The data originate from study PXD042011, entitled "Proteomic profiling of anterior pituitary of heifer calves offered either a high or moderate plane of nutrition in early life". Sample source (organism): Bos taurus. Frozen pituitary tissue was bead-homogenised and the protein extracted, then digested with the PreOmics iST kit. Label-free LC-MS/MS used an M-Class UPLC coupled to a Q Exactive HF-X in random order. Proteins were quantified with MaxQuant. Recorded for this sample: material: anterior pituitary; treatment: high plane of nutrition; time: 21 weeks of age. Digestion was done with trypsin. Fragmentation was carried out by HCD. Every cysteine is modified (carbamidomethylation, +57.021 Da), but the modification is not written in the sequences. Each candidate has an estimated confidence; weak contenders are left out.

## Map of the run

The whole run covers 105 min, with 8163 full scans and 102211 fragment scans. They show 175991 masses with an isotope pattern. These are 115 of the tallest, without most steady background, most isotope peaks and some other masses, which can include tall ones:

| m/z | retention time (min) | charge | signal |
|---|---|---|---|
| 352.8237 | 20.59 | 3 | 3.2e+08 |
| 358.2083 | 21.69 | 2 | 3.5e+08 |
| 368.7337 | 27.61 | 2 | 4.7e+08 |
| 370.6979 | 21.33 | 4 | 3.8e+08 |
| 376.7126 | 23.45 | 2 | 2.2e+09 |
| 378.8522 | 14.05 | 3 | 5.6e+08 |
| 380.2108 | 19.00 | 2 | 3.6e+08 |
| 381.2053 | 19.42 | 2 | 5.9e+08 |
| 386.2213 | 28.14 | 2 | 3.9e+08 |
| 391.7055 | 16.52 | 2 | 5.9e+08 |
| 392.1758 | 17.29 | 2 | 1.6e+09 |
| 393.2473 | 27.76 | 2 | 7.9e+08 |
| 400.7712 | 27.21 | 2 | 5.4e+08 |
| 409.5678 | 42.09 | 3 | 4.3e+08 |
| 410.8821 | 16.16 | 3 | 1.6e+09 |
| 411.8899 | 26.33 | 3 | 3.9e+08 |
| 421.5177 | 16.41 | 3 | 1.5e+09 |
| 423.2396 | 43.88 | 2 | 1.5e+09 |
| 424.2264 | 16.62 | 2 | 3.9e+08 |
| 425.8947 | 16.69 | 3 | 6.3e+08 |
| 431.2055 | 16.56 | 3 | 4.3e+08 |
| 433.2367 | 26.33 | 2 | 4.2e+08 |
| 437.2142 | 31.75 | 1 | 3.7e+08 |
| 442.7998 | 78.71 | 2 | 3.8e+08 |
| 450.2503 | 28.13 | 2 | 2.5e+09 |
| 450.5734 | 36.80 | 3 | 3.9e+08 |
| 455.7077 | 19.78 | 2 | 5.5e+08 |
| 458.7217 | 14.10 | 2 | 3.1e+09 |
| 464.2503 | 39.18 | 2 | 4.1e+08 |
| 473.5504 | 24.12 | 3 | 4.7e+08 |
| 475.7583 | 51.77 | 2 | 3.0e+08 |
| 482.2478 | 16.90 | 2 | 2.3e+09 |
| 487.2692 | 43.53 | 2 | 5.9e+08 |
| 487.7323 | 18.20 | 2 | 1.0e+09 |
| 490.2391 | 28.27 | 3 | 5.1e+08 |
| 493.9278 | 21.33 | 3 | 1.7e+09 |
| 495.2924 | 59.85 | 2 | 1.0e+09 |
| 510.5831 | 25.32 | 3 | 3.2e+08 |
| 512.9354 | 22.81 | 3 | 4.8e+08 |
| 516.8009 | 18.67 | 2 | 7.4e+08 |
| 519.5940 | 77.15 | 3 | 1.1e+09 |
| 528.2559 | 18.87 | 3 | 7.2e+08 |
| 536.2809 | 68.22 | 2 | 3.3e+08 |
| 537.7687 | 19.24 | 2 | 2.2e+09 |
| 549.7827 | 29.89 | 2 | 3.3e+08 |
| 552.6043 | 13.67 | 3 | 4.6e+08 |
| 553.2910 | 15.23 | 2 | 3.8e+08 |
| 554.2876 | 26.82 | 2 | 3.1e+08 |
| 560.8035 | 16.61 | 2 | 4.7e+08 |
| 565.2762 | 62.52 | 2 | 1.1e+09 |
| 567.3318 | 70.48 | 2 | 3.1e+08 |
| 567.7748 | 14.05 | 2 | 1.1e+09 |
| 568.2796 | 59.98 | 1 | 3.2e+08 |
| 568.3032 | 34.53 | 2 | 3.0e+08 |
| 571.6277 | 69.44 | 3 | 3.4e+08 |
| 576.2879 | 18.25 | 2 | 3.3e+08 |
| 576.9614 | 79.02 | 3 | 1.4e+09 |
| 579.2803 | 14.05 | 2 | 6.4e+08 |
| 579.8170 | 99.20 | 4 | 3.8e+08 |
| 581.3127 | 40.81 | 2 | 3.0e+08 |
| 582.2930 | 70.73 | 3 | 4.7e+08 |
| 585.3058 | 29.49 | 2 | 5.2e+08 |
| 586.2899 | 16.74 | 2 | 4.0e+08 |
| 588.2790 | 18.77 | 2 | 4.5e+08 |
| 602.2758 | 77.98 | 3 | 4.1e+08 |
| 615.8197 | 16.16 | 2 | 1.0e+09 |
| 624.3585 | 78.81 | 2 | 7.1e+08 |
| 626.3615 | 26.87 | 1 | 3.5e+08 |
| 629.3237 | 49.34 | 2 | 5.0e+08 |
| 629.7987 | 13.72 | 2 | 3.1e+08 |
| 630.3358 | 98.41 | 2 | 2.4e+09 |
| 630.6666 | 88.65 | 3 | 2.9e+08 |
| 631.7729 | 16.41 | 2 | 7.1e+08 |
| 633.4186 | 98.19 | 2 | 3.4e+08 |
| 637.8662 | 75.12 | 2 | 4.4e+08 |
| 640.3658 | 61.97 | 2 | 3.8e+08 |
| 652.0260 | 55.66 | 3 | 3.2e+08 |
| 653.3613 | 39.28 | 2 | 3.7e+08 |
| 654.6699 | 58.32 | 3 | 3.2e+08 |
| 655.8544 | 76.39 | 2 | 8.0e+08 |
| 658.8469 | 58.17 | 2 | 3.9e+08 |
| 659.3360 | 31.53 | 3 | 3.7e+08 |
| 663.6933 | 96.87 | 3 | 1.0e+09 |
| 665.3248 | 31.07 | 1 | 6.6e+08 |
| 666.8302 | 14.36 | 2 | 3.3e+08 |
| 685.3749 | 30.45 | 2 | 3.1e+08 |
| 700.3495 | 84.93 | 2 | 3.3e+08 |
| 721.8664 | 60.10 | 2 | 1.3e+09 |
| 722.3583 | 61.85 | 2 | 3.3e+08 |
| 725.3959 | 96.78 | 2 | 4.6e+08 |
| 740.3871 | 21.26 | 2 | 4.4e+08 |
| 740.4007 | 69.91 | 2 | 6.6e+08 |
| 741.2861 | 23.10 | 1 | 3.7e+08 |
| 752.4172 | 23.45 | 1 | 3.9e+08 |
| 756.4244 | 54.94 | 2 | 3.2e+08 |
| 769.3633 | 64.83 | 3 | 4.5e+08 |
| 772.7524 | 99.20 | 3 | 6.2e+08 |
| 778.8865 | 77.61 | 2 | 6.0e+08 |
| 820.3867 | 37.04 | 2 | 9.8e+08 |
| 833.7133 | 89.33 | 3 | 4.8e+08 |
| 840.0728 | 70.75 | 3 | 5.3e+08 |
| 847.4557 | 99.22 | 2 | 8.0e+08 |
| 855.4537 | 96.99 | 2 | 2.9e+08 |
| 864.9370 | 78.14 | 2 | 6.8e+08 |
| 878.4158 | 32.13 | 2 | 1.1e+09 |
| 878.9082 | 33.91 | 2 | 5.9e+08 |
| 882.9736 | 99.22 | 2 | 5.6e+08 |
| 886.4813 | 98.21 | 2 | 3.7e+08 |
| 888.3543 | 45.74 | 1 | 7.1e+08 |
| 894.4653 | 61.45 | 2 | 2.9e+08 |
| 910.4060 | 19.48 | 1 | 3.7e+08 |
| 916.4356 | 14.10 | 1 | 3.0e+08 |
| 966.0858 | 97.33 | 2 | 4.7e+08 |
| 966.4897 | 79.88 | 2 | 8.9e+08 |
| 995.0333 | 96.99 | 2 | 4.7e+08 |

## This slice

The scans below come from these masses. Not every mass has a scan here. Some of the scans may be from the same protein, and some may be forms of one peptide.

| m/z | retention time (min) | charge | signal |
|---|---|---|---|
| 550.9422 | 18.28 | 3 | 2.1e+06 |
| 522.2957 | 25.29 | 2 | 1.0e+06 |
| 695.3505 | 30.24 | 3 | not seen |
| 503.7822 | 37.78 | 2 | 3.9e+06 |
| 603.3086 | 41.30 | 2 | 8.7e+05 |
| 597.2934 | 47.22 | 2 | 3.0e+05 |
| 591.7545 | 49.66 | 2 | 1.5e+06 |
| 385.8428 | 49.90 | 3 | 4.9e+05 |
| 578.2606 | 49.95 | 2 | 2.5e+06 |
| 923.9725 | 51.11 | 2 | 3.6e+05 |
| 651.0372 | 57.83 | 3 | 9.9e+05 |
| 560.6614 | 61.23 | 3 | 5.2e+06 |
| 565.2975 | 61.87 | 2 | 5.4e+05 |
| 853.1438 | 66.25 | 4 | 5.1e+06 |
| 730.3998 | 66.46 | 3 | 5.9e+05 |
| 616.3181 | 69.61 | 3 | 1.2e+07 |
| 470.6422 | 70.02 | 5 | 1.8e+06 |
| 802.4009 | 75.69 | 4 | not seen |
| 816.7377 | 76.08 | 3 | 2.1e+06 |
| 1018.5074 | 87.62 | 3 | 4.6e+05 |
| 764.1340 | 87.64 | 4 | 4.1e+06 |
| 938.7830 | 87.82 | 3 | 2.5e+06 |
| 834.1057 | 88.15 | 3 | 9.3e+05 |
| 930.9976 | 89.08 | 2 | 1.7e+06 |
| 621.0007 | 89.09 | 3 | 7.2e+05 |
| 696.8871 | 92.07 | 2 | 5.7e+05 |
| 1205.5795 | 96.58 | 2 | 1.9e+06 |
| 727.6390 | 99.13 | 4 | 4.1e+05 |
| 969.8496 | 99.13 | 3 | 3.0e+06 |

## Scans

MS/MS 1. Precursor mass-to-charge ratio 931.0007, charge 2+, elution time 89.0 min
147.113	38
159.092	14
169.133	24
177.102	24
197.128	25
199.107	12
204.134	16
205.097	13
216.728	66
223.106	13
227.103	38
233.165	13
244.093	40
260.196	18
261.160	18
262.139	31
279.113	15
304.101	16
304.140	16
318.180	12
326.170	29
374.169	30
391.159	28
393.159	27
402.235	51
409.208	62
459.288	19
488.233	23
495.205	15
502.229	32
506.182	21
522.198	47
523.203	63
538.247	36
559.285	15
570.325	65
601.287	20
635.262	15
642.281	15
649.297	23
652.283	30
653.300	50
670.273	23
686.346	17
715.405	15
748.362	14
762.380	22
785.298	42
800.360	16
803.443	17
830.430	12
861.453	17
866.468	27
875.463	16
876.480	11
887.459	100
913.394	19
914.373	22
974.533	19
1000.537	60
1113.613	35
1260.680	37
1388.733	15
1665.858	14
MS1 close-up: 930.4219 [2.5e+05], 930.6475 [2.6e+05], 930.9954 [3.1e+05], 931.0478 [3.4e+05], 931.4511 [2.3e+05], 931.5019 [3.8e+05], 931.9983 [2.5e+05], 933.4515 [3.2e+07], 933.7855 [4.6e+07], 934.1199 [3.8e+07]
Putative peptide: VPEFQFLIGDNAAAQLK
Confidence: 99%
Next best: none in contention
Protein: Mannose-6-phosphate isomerase (MPI, Q3SZI0)
Fragment annotation: y1+ = 147.113 | a2+ = 169.133 | b2+ = 197.128 | y2+ = 260.196 | b3+ = 326.170 | int. PEF = 374.169 | y4+ = 459.288 | int. PEFQ = 502.229 | b5+ = 601.287 | int. PEFQF = 649.297 | y7+ = 715.405 | b6+ = 748.362 | int. PEFQFL = 762.380 | y8+ = 830.430 | b7+ = 861.453 | y9+ = 887.459 | b8+ = 974.533 | y10+ = 1000.537 | y11+ = 1113.613 | y12+ = 1260.680 | y13+ = 1388.733

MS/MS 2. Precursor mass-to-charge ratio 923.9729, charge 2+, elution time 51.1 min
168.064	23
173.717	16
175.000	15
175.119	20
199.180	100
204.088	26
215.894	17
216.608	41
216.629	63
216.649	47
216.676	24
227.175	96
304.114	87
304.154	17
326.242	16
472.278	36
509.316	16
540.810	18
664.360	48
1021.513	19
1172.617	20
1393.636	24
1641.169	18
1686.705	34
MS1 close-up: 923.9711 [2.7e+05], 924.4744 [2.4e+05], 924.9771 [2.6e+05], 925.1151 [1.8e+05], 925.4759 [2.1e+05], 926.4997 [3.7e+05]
Putative peptide: ILVQNEEDEISTTVTR
Confidence: 90%
Next best: none in contention
Protein: Dedicator of cytokinesis 10 (DOCK10, E1B7C4)
Fragment annotation: y1+ = 175.119 | a2+ = 199.180 | b2+ = 227.175 | b3+ = 326.242 | y6+ = 664.360 | y9+ = 1021.513 | y12+ = 1393.636

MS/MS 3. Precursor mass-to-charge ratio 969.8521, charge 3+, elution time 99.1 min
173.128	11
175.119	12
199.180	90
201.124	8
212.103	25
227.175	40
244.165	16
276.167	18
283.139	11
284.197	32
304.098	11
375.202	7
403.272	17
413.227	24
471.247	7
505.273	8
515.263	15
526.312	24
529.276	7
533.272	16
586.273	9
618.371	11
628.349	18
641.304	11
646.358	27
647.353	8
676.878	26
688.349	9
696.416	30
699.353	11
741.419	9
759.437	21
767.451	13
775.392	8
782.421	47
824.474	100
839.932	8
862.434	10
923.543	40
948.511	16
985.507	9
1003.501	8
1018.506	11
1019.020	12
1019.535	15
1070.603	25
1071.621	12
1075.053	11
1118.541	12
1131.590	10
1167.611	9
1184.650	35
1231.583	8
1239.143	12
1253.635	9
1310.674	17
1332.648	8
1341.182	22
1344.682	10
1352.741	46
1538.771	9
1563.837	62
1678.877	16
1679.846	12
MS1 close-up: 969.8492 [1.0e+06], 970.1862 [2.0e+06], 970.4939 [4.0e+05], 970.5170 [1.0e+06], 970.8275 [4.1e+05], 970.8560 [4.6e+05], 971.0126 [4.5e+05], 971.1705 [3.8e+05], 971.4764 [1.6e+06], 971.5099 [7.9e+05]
Putative peptide: IIGFGSALLEEVDPNPANFVGAGIIHTR
Confidence: 99%
Next best: none in contention
Protein: AP-2 complex subunit alpha-2 (AP2A2, Q0VCK5)
Fragment annotation: y1+ = 175.119 | a2+ = 199.180 | int. PN = 212.103 | b2+ = 227.175 | y2+ = 276.167 | int. NPA = 283.139 | b3+ = 284.197 | int. IGFG = 375.202 | y3+ = 413.227 | int. LEEV = 471.247 | y4+ = 526.312 | int. PANFV = 529.276 | y12++ = 628.349 | int. PNPANF = 641.304 | b7+ = 646.358 | y13++ = 676.878 | y6+ = 696.416 | b8-H2O+ = 741.419 | b8+ = 759.437 | y7+ = 767.451 | y15++ = 782.421 | y8+ = 824.474 | y16++ = 839.932 | y9+ = 923.543 | y19++ = 1018.506 | y10+ = 1070.603 | y20++ = 1075.053 | y21++ = 1131.590 | y11-NH3+ = 1167.611 | y11+ = 1184.650 | y24++ = 1239.143 | y26++ = 1341.182 | b13+ = 1344.682 | y13+ = 1352.741 | b15-NH3+ = 1538.771 | y15+ = 1563.837 | y16+ = 1678.877

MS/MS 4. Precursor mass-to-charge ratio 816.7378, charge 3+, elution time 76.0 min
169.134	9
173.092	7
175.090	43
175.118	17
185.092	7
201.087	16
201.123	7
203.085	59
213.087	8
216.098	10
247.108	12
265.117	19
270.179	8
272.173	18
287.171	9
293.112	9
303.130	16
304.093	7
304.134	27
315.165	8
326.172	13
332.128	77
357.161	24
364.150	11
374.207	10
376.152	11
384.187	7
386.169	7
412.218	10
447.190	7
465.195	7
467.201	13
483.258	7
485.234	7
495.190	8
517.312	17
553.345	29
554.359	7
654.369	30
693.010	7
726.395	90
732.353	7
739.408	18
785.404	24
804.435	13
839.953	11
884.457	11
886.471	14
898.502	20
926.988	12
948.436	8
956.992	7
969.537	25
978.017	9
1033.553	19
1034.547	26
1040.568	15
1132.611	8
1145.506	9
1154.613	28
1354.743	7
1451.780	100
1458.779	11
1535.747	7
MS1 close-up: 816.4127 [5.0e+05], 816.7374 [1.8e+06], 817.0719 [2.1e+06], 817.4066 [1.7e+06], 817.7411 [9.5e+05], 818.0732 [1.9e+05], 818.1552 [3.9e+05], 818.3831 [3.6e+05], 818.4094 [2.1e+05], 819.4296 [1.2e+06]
Putative peptide: MAEYTSSAGVPSLNAALMHTLQR
Confidence: 99%
Next best: none in contention
Protein: Golgi SNAP receptor complex member 1 (GOSR1, Q2TBU3)
Fragment annotation: int. AE-CO = 173.092 | a2+ = 175.090 | y1+ = 175.118 | int. PS = 185.092 | int. AE = 201.087 | int. SL = 201.123 | b2+ = 203.085 | int. SAG = 216.098 | int. YT-H2O = 247.108 | int. YT = 265.117 | int. EY = 293.112 | int. SSAG = 303.130 | a3+ = 304.134 | int. SLN = 315.165 | b3+ = 332.128 | int. AEY = 364.150 | int. PSLN = 412.218 | int. AEYT = 465.195 | int. PSLNA = 483.258 | b4+ = 495.190 | y4+ = 517.312 | y5+ = 654.369 | y13++ = 726.395 | y6+ = 785.404 | y15++ = 804.435 | y16++ = 839.953 | y7+ = 898.502 | y18++ = 926.988 | y8+ = 969.537 | y9+ = 1040.568 | y10+ = 1154.613 | y12+ = 1354.743 | y13+ = 1451.780

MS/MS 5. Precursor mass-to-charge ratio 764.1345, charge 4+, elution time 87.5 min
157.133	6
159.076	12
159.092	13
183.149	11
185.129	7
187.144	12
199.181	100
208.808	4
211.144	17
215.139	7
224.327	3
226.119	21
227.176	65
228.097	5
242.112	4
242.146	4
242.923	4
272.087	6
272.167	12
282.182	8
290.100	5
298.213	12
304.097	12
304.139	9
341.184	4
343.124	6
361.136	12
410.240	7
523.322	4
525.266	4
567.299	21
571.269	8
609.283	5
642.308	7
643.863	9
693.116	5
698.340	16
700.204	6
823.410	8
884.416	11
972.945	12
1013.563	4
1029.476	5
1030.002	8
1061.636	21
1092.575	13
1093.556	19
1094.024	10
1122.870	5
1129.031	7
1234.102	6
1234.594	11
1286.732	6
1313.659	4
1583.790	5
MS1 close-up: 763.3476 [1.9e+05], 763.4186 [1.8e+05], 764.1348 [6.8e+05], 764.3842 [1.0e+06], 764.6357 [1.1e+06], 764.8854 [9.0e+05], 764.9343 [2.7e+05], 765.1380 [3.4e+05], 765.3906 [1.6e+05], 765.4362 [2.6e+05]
Putative peptide: LLASSDPLAQISEDRPYAELWMGTHPR
Confidence: 90%
Next best: none in contention
Protein: Mannose-6-phosphate isomerase (MPI, Q3SZI0)
Fragment annotation: int. LA-CO = 157.133 | int. AS = 159.076 | immonium W = 159.092 | int. PL-CO = 183.149 | int. LA = 185.129 | a2+ = 199.181 | int. PL = 211.144 | b2+ = 227.176 | int. SSD-H2O = 272.087 | y2+ = 272.167 | int. PLA = 282.182 | int. SSD = 290.100 | b3+ = 298.213 | int. ASSD = 361.136 | int. PLAQ = 410.240 | int. PLAQI = 523.322 | y5+ = 567.299 | y6+ = 698.340 | y7+ = 884.416 | y16++ = 972.945 | b11-NH3+ = 1092.575 | y19++ = 1129.031 | y21++ = 1234.102 | y21++ iso1 = 1234.594

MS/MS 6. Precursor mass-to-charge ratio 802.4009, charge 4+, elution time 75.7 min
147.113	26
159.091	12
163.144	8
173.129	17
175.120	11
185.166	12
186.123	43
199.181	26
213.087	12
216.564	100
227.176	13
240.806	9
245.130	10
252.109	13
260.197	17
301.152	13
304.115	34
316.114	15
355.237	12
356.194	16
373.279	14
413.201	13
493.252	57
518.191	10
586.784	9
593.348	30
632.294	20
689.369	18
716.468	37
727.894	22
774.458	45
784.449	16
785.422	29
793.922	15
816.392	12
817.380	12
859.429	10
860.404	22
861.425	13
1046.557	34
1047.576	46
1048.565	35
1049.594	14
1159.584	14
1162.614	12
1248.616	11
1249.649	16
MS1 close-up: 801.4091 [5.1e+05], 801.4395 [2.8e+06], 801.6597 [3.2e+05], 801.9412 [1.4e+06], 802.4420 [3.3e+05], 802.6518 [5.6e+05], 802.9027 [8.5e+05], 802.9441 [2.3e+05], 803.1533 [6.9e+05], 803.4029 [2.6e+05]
Putative peptide: GKDEAMAIGGHWSPSLDGPDPEKDPFVLIK
Confidence: 90%
Next best: none in contention
Protein: Cell division cycle and apoptosis regulator protein 1 (CCAR1, Q17R04)
Fragment annotation: y1+ = 147.113 | immonium W = 159.091 | b2+ = 186.123 | int. GGH = 252.109 | y2+ = 260.197 | b3+ = 301.152 | int. DEA = 316.114 | y3+ = 373.279 | int. PSLD = 413.201 | y10++ = 593.348 | y6+ = 716.468 | y13++ = 727.894 | y14++ = 785.422 | b8+ = 816.392

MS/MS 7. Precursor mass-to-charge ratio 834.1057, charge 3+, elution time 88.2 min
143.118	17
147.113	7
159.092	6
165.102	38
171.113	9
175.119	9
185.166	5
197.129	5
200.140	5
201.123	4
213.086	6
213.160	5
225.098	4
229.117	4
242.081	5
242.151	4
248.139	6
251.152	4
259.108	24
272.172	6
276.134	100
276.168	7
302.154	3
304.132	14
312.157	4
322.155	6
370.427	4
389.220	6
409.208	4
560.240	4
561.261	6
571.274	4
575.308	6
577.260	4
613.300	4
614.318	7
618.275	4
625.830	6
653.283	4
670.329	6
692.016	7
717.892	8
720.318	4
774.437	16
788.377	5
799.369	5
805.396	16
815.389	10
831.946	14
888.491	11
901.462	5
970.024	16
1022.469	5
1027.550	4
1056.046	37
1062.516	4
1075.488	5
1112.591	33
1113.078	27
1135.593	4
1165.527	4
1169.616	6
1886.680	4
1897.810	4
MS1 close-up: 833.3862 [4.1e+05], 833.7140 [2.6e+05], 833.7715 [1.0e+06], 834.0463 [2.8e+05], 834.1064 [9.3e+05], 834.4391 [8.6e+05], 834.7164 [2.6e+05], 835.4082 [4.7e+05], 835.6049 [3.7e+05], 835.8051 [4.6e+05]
Putative peptide: FQIGDYLDIAITPPNRAPPTSGR as its M+1 isotope
Confidence: 99%
Next best: none in contention
Protein: Histone deacetylase complex subunit SAP18 (SAP18, Q3T022)
Fragment annotation: int. IG-CO = 143.118 | int. IG = 171.113 | y1+ = 175.119 | int. LD-CO = 201.123 | int. LD = 229.117 | int. QI = 242.151 | a2+ = 248.139 | b2-NH3+ = 259.108 | b2+ = 276.134 | b3+ = 389.220 | b5+ = 561.261 | y11++ = 575.308 | y6+ = 614.318 | y12++ = 625.830 | y14++ = 717.892 | y15++ = 774.437 | y16++ = 831.946 | y17++ = 888.491 | y18++ = 970.024 | y19++ = 1027.550 | y20++ = 1056.046 | y21++ = 1112.591

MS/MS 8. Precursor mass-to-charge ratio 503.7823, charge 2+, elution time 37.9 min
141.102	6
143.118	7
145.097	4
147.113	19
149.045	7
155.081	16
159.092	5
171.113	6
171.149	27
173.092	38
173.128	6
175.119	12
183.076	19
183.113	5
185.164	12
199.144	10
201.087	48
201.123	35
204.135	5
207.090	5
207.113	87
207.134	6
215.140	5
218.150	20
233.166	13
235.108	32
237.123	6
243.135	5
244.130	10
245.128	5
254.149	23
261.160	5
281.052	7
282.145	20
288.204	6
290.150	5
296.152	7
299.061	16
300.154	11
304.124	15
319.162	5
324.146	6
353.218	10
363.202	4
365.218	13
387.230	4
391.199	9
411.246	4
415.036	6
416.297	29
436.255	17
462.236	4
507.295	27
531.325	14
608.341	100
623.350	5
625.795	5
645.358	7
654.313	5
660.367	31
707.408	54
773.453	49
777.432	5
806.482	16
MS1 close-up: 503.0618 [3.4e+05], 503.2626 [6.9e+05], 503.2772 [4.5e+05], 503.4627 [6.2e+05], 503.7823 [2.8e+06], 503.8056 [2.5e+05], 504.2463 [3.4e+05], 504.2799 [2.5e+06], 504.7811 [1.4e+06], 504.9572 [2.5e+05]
Putative peptide: EAVVTAAFAK
Confidence: 99%
Next best: none in contention
Protein: Calcyphosin (CAPS, Q0VCC0)
Fragment annotation: int. AV-CO = 143.118 | y1+ = 147.113 | int. AV = 171.113 | int. VV-CO = 171.149 | a2+ = 173.092 | b2-H2O+ = 183.076 | int. VV = 199.144 | b2+ = 201.087 | y2-NH3+ = 201.123 | y2+ = 218.150 | int. TAA = 244.130 | y5++ = 254.149 | b3-H2O+ = 282.145 | int. AAF = 290.150 | b3+ = 300.154 | y3+ = 365.218 | int. TAAF = 391.199 | y4+ = 436.255 | y5+ = 507.295 | y6+ = 608.341 | y7+ = 707.408 | y8+ = 806.482

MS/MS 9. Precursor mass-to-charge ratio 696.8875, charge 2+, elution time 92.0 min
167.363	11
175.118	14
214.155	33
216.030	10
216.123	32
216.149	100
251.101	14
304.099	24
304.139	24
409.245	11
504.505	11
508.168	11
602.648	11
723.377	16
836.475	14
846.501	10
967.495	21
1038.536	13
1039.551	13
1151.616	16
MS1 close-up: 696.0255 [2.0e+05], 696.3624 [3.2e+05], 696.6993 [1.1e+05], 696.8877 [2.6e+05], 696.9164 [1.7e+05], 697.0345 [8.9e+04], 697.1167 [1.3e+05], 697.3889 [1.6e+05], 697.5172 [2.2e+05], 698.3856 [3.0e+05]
Putative peptide: QLLAMLANYVTR
Confidence: 99%
Next best: none in contention
Protein: Chromosome 18 C19orf12 homolog (C18H19orf12, A0AAA9T991)
Fragment annotation: y1+ = 175.118 | a2+ = 214.155 | b4-NH3+ = 409.245 | y6+ = 723.377 | y8+ = 967.495 | y9+ = 1038.536 | y10+ = 1151.616

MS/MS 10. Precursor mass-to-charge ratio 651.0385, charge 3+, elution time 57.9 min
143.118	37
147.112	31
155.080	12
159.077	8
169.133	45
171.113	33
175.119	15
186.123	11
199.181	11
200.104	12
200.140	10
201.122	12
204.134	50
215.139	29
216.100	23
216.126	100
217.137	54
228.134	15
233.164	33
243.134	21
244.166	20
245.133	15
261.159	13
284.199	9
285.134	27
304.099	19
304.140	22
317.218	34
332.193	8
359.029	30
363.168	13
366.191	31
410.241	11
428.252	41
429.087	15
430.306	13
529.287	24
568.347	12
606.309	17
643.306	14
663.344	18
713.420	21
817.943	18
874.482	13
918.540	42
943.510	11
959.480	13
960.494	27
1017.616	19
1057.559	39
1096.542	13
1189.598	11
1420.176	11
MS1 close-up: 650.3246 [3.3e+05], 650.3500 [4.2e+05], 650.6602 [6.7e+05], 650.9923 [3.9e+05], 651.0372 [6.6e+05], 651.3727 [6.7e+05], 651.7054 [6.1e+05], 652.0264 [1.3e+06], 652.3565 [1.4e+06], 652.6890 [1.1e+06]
Putative peptide: DRIEEIRLEGNPVILGK
Confidence: 90%
Next best: none in contention
Protein: Mimecan (OGN, P19879)
Fragment annotation: y1+ = 147.112 | y2-H2O+ = 186.123 | y2+ = 204.134 | y3+ = 317.218 | y4+ = 430.306 | b5+ = 643.306 | b11++ = 663.344 | b14++ = 817.943 | b15++ = 874.482 | y16++ = 918.540

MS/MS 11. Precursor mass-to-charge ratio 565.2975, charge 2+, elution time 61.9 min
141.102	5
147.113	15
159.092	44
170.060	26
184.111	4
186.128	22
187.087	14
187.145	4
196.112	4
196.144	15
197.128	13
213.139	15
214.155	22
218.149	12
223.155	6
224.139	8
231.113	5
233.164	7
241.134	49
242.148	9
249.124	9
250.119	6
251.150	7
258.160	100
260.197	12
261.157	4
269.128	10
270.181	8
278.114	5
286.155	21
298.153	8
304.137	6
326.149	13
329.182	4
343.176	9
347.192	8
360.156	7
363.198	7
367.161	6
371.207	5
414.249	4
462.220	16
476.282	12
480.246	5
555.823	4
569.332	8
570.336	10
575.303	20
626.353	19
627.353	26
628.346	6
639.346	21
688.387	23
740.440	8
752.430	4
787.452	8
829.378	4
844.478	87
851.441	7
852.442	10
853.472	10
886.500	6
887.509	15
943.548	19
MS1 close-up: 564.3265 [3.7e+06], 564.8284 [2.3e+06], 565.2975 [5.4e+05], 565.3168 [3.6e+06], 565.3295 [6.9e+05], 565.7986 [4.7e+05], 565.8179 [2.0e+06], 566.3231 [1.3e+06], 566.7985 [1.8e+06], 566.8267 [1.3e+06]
Putative peptide: EFTLYLSTR
Confidence: 99%
Next best: none in contention
Protein: Nuclease EXOG, mitochondrial (EXOG, E1BAZ9)
Fragment annotation: a2+ = 249.124 | b3-H2O+ = 360.156 | y3+ = 363.198 | y4+ = 476.282 | y5+ = 639.346 | y6+ = 752.430 | y7+ = 853.472

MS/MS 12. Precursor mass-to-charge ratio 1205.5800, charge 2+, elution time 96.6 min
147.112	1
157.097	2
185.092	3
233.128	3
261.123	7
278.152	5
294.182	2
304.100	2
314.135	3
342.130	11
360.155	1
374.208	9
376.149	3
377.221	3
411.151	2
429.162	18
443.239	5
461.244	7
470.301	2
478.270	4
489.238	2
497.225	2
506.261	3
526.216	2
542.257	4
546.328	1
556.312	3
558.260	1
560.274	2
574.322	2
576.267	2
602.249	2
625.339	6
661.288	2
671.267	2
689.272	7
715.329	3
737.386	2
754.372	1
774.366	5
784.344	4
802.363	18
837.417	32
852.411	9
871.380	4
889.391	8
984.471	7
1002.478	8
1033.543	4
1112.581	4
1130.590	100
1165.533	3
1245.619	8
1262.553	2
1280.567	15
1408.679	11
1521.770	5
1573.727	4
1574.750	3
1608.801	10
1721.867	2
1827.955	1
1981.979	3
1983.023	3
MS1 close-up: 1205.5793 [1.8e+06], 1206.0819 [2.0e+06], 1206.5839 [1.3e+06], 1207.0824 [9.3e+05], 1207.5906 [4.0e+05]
Putative peptide: SPEDPYLSIYDPPVPDFTVMK
Confidence: 99%
Next best: none in contention
Protein: Mannose-6-phosphate isomerase (MPI, Q3SZI0)
Fragment annotation: y1+ = 147.112 | a2+ = 157.097 | b2+ = 185.092 | y2-NH3+ = 261.123 | y2+ = 278.152 | int. PPV = 294.182 | b3+ = 314.135 | int. PED = 342.130 | int. PDF = 360.155 | int. PYL = 374.208 | int. DPY = 376.149 | y3+ = 377.221 | b4-H2O+ = 411.151 | b4+ = 429.162 | y4-NH3+ = 461.244 | y4+ = 478.270 | int. PPVPD = 506.261 | b5+ = 526.216 | int. PDFTV = 560.274 | int. PYLSI = 574.322 | int. PEDPY = 602.249 | y5+ = 625.339 | b6-H2O+ = 671.267 | b6+ = 689.272 | int. PEDPYL = 715.329 | int. PYLSIY = 737.386 | a7+ = 774.366 | b7-H2O+ = 784.344 | b7+ = 802.363 | y7+ = 837.417 | b8-H2O+ = 871.380 | b8+ = 889.391 | b9-H2O+ = 984.471 | b9+ = 1002.478 | y9+ = 1033.543 | y10-H2O+ = 1112.581 | y10+ = 1130.590 | b10+ = 1165.533 | y11+ = 1245.619 | b11-H2O+ = 1262.553 | b11+ = 1280.567 | y12+ = 1408.679 | y13+ = 1521.770 | b14+ = 1573.727 | y14+ = 1608.801 | y15+ = 1721.867 | y17+ = 1981.979

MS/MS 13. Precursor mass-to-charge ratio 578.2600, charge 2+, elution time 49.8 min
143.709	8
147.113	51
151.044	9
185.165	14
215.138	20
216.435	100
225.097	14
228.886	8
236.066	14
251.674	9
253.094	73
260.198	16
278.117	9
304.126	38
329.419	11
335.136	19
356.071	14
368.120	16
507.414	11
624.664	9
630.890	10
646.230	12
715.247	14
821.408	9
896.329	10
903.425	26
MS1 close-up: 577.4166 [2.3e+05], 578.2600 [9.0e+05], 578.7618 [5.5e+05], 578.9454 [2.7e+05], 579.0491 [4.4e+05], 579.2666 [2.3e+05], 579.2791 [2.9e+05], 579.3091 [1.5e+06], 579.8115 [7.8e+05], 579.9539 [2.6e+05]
Putative peptide: DHDMFSYIK
Confidence: 99%
Next best: none in contention
Protein: NADH dehydrogenase [ubiquinone] 1 subunit C2 (NDUFC2, Q02827)
Fragment annotation: y1+ = 147.113 | a2+ = 225.097 | b2+ = 253.094 | y2+ = 260.198 | b3+ = 368.120 | b5+ = 646.230 | b6-H2O+ = 715.247 | b7+ = 896.329 | y7+ = 903.425

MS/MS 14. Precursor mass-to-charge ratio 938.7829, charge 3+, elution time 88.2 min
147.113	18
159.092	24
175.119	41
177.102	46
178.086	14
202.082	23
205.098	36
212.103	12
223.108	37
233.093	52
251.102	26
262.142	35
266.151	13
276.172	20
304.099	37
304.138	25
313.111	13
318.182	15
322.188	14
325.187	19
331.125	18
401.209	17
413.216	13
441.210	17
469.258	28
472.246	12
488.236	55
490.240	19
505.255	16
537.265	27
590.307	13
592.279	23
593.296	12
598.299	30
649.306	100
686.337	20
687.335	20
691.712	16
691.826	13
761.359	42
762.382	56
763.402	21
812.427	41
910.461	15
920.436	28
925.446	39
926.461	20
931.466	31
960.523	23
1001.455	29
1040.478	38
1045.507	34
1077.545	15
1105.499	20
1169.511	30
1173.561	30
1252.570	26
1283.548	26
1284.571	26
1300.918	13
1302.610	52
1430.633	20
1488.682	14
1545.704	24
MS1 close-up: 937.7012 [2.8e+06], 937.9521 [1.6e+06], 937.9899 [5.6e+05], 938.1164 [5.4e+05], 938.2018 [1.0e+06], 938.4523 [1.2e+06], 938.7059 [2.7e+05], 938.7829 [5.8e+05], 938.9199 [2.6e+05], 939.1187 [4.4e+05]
Putative peptide: FKPDPNIPPAFSAFNEDYIGSGWSR as its M+2 isotope
Confidence: 98%
Next best: none in contention
Protein: Nuclease EXOG, mitochondrial (EXOG, E1BAZ9)
Fragment annotation: immonium W = 159.092 | y1+ = 175.119 | int. GSG = 202.082 | int. PPA = 266.151 | b2+ = 276.172 | int. PNI = 325.187 | int. PPAF = 413.216 | y4+ = 505.255 | int. PDPNI = 537.265 | y5+ = 592.279 | y6+ = 649.306 | y7+ = 762.382 | b7+ = 812.427 | y8+ = 925.446 | y9+ = 1040.478 | y20-H2O++ = 1105.499 | y10+ = 1169.511 | y11+ = 1283.548 | y12+ = 1430.633

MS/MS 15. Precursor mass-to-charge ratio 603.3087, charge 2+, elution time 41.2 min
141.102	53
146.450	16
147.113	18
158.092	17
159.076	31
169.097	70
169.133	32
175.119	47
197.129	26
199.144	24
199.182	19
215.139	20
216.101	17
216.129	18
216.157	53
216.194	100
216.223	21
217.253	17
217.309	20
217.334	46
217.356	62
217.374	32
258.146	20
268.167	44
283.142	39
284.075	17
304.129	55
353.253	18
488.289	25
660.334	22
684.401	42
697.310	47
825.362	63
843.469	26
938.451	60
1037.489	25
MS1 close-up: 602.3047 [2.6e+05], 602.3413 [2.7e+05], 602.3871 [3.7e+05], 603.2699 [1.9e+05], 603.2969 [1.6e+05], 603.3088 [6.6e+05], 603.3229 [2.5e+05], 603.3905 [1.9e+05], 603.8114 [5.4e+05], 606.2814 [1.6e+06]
Putative peptide: APVIQFTNCR
Confidence: 99%
Next best: none in contention
Protein: N-acetylglucosamine-6-phosphate deacetylase (AMDHD2, A7MBC0)
Fragment annotation: a2+ = 141.102 | y1-NH3+ = 158.092 | b2+ = 169.097 | y1+ = 175.119 | b3+ = 268.167 | int. VIQF = 488.289 | y5+ = 697.310 | y6+ = 825.362 | y7+ = 938.451

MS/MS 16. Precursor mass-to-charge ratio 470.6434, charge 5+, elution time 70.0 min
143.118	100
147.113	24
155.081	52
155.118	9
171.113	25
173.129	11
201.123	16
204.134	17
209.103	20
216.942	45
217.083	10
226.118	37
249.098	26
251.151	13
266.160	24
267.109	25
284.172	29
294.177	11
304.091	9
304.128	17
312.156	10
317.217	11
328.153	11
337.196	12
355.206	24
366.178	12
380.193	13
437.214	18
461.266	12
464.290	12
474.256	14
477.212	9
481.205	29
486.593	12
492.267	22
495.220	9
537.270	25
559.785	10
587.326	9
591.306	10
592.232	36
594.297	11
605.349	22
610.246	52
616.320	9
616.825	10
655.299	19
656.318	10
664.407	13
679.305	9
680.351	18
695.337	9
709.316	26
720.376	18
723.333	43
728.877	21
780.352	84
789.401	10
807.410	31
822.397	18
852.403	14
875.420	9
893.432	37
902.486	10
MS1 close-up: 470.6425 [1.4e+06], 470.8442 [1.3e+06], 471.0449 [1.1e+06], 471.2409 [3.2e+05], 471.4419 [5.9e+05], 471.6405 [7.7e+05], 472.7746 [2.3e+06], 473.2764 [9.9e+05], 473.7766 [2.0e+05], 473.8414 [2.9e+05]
Putative peptide: SIGEDVYEKPISELDRLEEK
Confidence: 90%
Next best: none in contention
Protein: Filamin A interacting protein 1 (FILIP1, A0A3Q1MZP2)
Fragment annotation: y1+ = 147.113 | a2+ = 173.129 | b2+ = 201.123 | y9++ = 559.785 | b11++ = 616.320 | b11++ iso1 = 616.825 | y6+ = 789.401 | y7+ = 902.486

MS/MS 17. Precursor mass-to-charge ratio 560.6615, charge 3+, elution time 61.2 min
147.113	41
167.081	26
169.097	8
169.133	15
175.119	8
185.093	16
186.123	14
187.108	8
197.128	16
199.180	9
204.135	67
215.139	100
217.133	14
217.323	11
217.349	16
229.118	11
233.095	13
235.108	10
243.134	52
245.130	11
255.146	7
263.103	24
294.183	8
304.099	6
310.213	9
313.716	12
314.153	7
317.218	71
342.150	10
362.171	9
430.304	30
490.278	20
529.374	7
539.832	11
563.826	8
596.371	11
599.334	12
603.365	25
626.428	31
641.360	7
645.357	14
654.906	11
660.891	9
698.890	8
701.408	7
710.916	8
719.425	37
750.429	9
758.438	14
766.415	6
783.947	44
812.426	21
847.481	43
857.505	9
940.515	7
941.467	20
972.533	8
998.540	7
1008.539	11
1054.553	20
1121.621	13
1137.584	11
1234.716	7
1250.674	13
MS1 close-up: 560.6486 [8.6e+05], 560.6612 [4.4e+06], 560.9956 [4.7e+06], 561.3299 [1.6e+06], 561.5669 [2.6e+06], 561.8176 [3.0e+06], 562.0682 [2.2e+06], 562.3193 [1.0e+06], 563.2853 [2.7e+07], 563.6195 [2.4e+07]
Compared with scan 10, this peptide measures about 271.13 Da lighter. Shared peaks include that scan's y1+, y2+, y3+ and y4+.
Putative peptide: IEEIRLEGNPVILGK
Confidence: 99%
Next best: none in contention
Protein: Mimecan (OGN, P19879)
Fragment annotation: y1+ = 147.113 | int. PV-CO = 169.133 | y2-H2O+ = 186.123 | y2-NH3+ = 187.108 | int. PV = 197.128 | y2+ = 204.135 | a2+ = 215.139 | b2+ = 243.134 | int. PVI = 310.213 | y6++ = 313.716 | y3+ = 317.218 | y4+ = 430.304 | y5+ = 529.374 | y6+ = 626.428 | b5+ = 641.360 | y12++ = 654.906 | y13-NH3++ = 710.916 | y13++ = 719.425 | b14-H2O++ = 758.438 | y14++ = 783.947 | b8+ = 940.515 | b9+ = 1054.553 | b11+ = 1250.674
Probable co-eluting peptide: KAPPRPGPVPEAAQPFLFAPR, charge 4, m/z 561.57; its peaks: y1+ = 175.119 | y4+ = 490.278 | y5+ = 603.365 | y6+ = 750.429 | y7+ = 847.481

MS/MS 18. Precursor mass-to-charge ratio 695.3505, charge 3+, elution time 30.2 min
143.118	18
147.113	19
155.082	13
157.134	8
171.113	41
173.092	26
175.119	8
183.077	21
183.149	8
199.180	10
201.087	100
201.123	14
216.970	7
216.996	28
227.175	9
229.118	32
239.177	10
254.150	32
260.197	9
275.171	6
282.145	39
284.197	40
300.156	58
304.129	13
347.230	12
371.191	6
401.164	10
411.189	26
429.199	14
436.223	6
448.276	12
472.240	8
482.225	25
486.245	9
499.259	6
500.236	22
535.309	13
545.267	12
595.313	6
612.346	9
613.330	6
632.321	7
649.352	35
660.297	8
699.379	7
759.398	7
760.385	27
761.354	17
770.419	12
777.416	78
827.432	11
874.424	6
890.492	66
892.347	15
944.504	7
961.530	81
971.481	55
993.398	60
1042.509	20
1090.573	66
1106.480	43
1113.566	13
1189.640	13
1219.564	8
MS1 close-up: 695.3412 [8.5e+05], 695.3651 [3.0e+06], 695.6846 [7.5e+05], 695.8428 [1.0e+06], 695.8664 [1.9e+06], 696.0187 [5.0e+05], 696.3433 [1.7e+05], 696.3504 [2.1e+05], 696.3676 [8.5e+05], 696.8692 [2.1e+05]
Putative peptide: RVQDLSAGSQAPLTDSGPER
Confidence: 90%
Next best: none in contention
Protein: Taxilin alpha (TXLNA, E1BGS4)
Fragment annotation: y1+ = 175.119 | y8-NH3++ = 429.199 | y9++ = 486.245 | b4+ = 499.259 | y5+ = 545.267 | b5-NH3+ = 595.313 | b5+ = 612.346 | y6+ = 660.297 | b6+ = 699.379 | y7+ = 761.354 | b7+ = 770.419 | b8+ = 827.432 | y8+ = 874.424 | y9+ = 971.481 | b10+ = 1042.509 | b11+ = 1113.566
Probable co-eluting peptide: EAVEAIQNSTSIK, charge 2, m/z 695.36; its peaks: y1+ = 147.113 | b2+ = 201.087 | y2+ = 260.197 | b3+ = 300.156 | y3+ = 347.230 | y4+ = 448.276 | b5+ = 500.236 | y5+ = 535.309 | y6+ = 649.352 | y8+ = 890.492 | y9+ = 961.530 | y10+ = 1090.573 | y11+ = 1189.640

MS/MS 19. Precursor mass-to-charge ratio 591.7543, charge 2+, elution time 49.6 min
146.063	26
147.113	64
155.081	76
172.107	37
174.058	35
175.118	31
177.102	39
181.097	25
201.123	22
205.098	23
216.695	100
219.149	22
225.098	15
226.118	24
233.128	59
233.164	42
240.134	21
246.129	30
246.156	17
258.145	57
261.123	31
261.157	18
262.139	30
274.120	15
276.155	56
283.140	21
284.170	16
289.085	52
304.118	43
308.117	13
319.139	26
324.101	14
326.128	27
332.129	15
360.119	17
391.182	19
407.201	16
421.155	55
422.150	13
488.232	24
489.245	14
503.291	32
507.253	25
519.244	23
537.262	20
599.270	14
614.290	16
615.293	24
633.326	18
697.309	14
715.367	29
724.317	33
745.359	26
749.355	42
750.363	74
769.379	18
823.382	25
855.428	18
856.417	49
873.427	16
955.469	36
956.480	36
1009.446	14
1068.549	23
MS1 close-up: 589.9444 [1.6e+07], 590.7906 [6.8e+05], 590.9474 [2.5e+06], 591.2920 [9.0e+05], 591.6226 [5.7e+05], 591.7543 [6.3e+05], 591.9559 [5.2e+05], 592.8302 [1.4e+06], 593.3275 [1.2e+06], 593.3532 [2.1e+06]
Putative peptide: [Acetyl]-MDAVDTTMEK
Confidence: 99%
Next best: none in contention
Protein: Calcyphosin (CAPS, Q0VCC0)
Fragment annotation: a1+ = 146.063 | y1+ = 147.113 | b1+ = 174.058 | y2-H2O+ = 258.145 | y2+ = 276.155 | b2+ = 289.085 | a3+ = 332.129 | b3+ = 360.119 | y3+ = 407.201 | y6+ = 724.317 | y7+ = 823.382 | y9+ = 1009.446

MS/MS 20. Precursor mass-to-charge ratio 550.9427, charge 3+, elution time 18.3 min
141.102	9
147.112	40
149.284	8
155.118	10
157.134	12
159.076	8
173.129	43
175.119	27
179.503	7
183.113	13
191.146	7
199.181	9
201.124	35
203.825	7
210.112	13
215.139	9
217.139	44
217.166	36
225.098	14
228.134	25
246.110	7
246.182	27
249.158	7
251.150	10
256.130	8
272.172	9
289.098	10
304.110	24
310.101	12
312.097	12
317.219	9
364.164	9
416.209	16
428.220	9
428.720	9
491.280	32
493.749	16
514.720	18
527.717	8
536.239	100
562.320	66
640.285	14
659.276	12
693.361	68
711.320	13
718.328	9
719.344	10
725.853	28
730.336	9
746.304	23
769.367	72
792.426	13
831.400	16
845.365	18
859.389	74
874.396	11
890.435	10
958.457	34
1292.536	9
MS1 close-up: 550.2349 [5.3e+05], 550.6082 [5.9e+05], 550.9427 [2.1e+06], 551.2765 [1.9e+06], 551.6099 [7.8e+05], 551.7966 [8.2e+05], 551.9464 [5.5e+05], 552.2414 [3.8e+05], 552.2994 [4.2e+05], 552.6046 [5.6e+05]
Putative peptide: SNRKEEDVMASGTVK
Confidence: 90%
Next best: none in contention
Protein: Filamin A interacting protein 1 (FILIP1, A0A3Q1MZP2)
Fragment annotation: y1+ = 147.112 | int. SGT = 246.110 | y2+ = 246.182 | y5+ = 491.280 | y6+ = 562.320 | y7+ = 693.361 | y8+ = 792.426 | a7+ = 831.400 | b7+ = 859.389 | y9-NH3+ = 890.435 | b8+ = 958.457

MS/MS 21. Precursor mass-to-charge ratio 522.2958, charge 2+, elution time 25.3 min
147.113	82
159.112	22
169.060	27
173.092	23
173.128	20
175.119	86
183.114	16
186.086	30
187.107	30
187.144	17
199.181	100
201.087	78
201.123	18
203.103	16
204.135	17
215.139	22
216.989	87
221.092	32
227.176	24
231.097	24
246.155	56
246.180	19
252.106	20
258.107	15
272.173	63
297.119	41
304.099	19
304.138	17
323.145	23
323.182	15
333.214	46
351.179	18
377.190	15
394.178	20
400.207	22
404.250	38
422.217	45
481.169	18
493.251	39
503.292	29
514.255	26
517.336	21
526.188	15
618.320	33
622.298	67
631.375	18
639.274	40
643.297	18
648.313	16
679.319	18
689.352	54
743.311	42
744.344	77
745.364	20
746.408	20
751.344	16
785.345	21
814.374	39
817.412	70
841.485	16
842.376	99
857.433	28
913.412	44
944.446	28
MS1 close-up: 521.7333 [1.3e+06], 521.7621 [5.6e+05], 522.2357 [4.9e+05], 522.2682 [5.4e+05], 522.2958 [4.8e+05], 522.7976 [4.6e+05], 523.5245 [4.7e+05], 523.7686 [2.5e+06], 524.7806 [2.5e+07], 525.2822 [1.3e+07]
Putative peptide: LLQADSQIR
Confidence: 99%
Next best: none in contention
Protein: HECT and RLD domain containing E3 ubiquitin protein ligase family member 6 (HERC6, F1N7C1)
Fragment annotation: y1+ = 175.119 | a2+ = 199.181 | b2+ = 227.176 | y7-H2O++ = 400.207 | y4+ = 503.292 | y5+ = 618.320 | y6+ = 689.352 | y7+ = 817.412

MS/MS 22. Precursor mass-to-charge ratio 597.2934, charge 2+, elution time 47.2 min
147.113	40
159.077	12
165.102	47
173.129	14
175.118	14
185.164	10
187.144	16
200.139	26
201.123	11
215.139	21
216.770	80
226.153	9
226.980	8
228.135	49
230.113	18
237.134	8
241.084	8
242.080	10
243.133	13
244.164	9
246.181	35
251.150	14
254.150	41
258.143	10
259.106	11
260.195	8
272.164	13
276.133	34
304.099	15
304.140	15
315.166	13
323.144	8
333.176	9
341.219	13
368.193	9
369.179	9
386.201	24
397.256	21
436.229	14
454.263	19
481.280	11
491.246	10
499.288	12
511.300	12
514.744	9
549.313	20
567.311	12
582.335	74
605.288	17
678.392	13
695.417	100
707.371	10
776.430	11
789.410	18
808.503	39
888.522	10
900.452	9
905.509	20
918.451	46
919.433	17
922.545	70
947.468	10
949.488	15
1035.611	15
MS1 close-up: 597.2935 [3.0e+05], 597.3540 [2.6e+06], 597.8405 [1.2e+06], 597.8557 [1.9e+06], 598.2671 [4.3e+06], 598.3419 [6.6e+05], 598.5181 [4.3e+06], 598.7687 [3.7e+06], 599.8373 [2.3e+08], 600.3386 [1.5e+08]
Putative peptide: FQEALNSAGEK
Confidence: 99%
Next best: none in contention
Protein: Thioredoxin (TXN, O97680)
Fragment annotation: y1+ = 147.113 | y2-H2O+ = 258.143 | b2-NH3+ = 259.106 | b2+ = 276.133 | y3-H2O+ = 315.166 | y3+ = 333.176 | y4-H2O+ = 386.201 | y5+ = 491.246 | y6+ = 605.288 | y8+ = 789.410 | y9+ = 918.451

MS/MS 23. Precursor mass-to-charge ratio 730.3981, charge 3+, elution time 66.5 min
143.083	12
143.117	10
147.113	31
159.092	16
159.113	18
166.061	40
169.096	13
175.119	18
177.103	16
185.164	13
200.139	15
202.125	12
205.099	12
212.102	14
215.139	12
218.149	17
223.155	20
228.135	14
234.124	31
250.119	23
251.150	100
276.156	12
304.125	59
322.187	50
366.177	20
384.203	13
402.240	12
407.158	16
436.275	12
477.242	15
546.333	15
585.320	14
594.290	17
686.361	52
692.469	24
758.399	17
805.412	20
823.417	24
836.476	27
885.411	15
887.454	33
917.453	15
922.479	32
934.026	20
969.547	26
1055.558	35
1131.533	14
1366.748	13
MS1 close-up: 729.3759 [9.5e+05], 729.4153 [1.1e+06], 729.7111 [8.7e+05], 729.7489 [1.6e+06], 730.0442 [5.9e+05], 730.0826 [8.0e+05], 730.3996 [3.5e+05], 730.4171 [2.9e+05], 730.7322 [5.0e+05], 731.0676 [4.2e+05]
Putative peptide: RYILPDEPAIVVHPNWAAK
Confidence: 90%
Next best: none in contention
Protein: Cell division cycle and apoptosis regulator protein 1 (CCAR1, Q17R04)
Fragment annotation: y1+ = 147.113 | immonium W = 159.092 | y2-H2O+ = 200.139 | y2+ = 218.149 | b4+ = 546.333 | y6+ = 686.361 | y7+ = 823.417 | b7+ = 887.454 | y8+ = 922.479 | b9+ = 1055.558 | b12+ = 1366.748

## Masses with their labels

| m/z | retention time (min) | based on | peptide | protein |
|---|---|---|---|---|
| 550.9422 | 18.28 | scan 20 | SNRKEEDVMASGTVK | FILIP1 |
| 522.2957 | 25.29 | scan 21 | LLQADSQIR | HERC6 |
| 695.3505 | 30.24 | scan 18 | RVQDLSAGSQAPLTDSGPER | TXLNA |
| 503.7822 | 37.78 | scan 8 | EAVVTAAFAK | CAPS |
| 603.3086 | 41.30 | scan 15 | APVIQFTNCR | AMDHD2 |
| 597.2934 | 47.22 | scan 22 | FQEALNSAGEK | TXN |
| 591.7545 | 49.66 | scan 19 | [Acetyl]-MDAVDTTMEK | CAPS |
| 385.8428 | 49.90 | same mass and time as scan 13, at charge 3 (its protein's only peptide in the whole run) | DHDMFSYIK | NDUFC2 (rests on one peptide) |
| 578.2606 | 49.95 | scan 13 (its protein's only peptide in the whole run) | DHDMFSYIK | NDUFC2 (rests on one peptide) |
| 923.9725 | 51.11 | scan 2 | ILVQNEEDEISTTVTR | DOCK10 |
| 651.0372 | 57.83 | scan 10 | DRIEEIRLEGNPVILGK | OGN |
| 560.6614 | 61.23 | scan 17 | IEEIRLEGNPVILGK | OGN |
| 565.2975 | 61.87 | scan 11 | EFTLYLSTR | EXOG |
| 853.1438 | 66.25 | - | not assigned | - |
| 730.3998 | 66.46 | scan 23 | RYILPDEPAIVVHPNWAAK | CCAR1 |
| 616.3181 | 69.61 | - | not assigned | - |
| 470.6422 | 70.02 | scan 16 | SIGEDVYEKPISELDRLEEK | FILIP1 |
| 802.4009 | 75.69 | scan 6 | GKDEAMAIGGHWSPSLDGPDPEKDPFVLIK | CCAR1 |
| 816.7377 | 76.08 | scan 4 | MAEYTSSAGVPSLNAALMHTLQR | GOSR1 |
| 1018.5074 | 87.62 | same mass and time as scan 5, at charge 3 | LLASSDPLAQISEDRPYAELWMGTHPR | MPI |
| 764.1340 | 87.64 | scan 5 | LLASSDPLAQISEDRPYAELWMGTHPR | MPI |
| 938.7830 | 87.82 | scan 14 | FKPDPNIPPAFSAFNEDYIGSGWSR as its M+2 isotope | EXOG |
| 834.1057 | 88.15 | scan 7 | FQIGDYLDIAITPPNRAPPTSGR as its M+1 isotope | SAP18 |
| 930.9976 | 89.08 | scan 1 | VPEFQFLIGDNAAAQLK | MPI |
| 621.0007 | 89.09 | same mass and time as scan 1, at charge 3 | VPEFQFLIGDNAAAQLK | MPI |
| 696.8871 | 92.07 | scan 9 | QLLAMLANYVTR | C18H19orf12 |
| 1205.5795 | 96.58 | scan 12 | SPEDPYLSIYDPPVPDFTVMK | MPI |
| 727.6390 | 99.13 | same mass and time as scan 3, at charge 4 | IIGFGSALLEEVDPNPANFVGAGIIHTR | AP2A2 |
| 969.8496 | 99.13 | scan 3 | IIGFGSALLEEVDPNPANFVGAGIIHTR | AP2A2 |

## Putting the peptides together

- Scans 1, 5 and 12: 3 peptides of Mannose-6-phosphate isomerase (MPI, Q3SZI0). These scans cover residues 30-56, 164-180 and 329-349 of its 423 residues.
- Scans 6 and 23: 2 peptides of Cell division cycle and apoptosis regulator protein 1 (CCAR1, Q17R04). These scans cover residues 493-522 and 720-738 of its 1149 residues.
- Scans 8 and 19: 2 peptides of Calcyphosin (CAPS, Q0VCC0). These scans cover residues 1-10 and 95-104 of its 189 residues.
- Scans 10 and 17: 2 peptides of Mimecan (OGN, P19879). These scans cover residues 266-282 of its 299 residues.
- Scans 11 and 14: 2 peptides of Nuclease EXOG, mitochondrial (EXOG, E1BAZ9). These scans cover residues 114-138 and 306-314 of its 368 residues.
- Scans 16 and 20: 2 peptides of Filamin A interacting protein 1 (FILIP1, A0A3Q1MZP2). These scans cover residues 42-56 and 138-157 of its 1177 residues.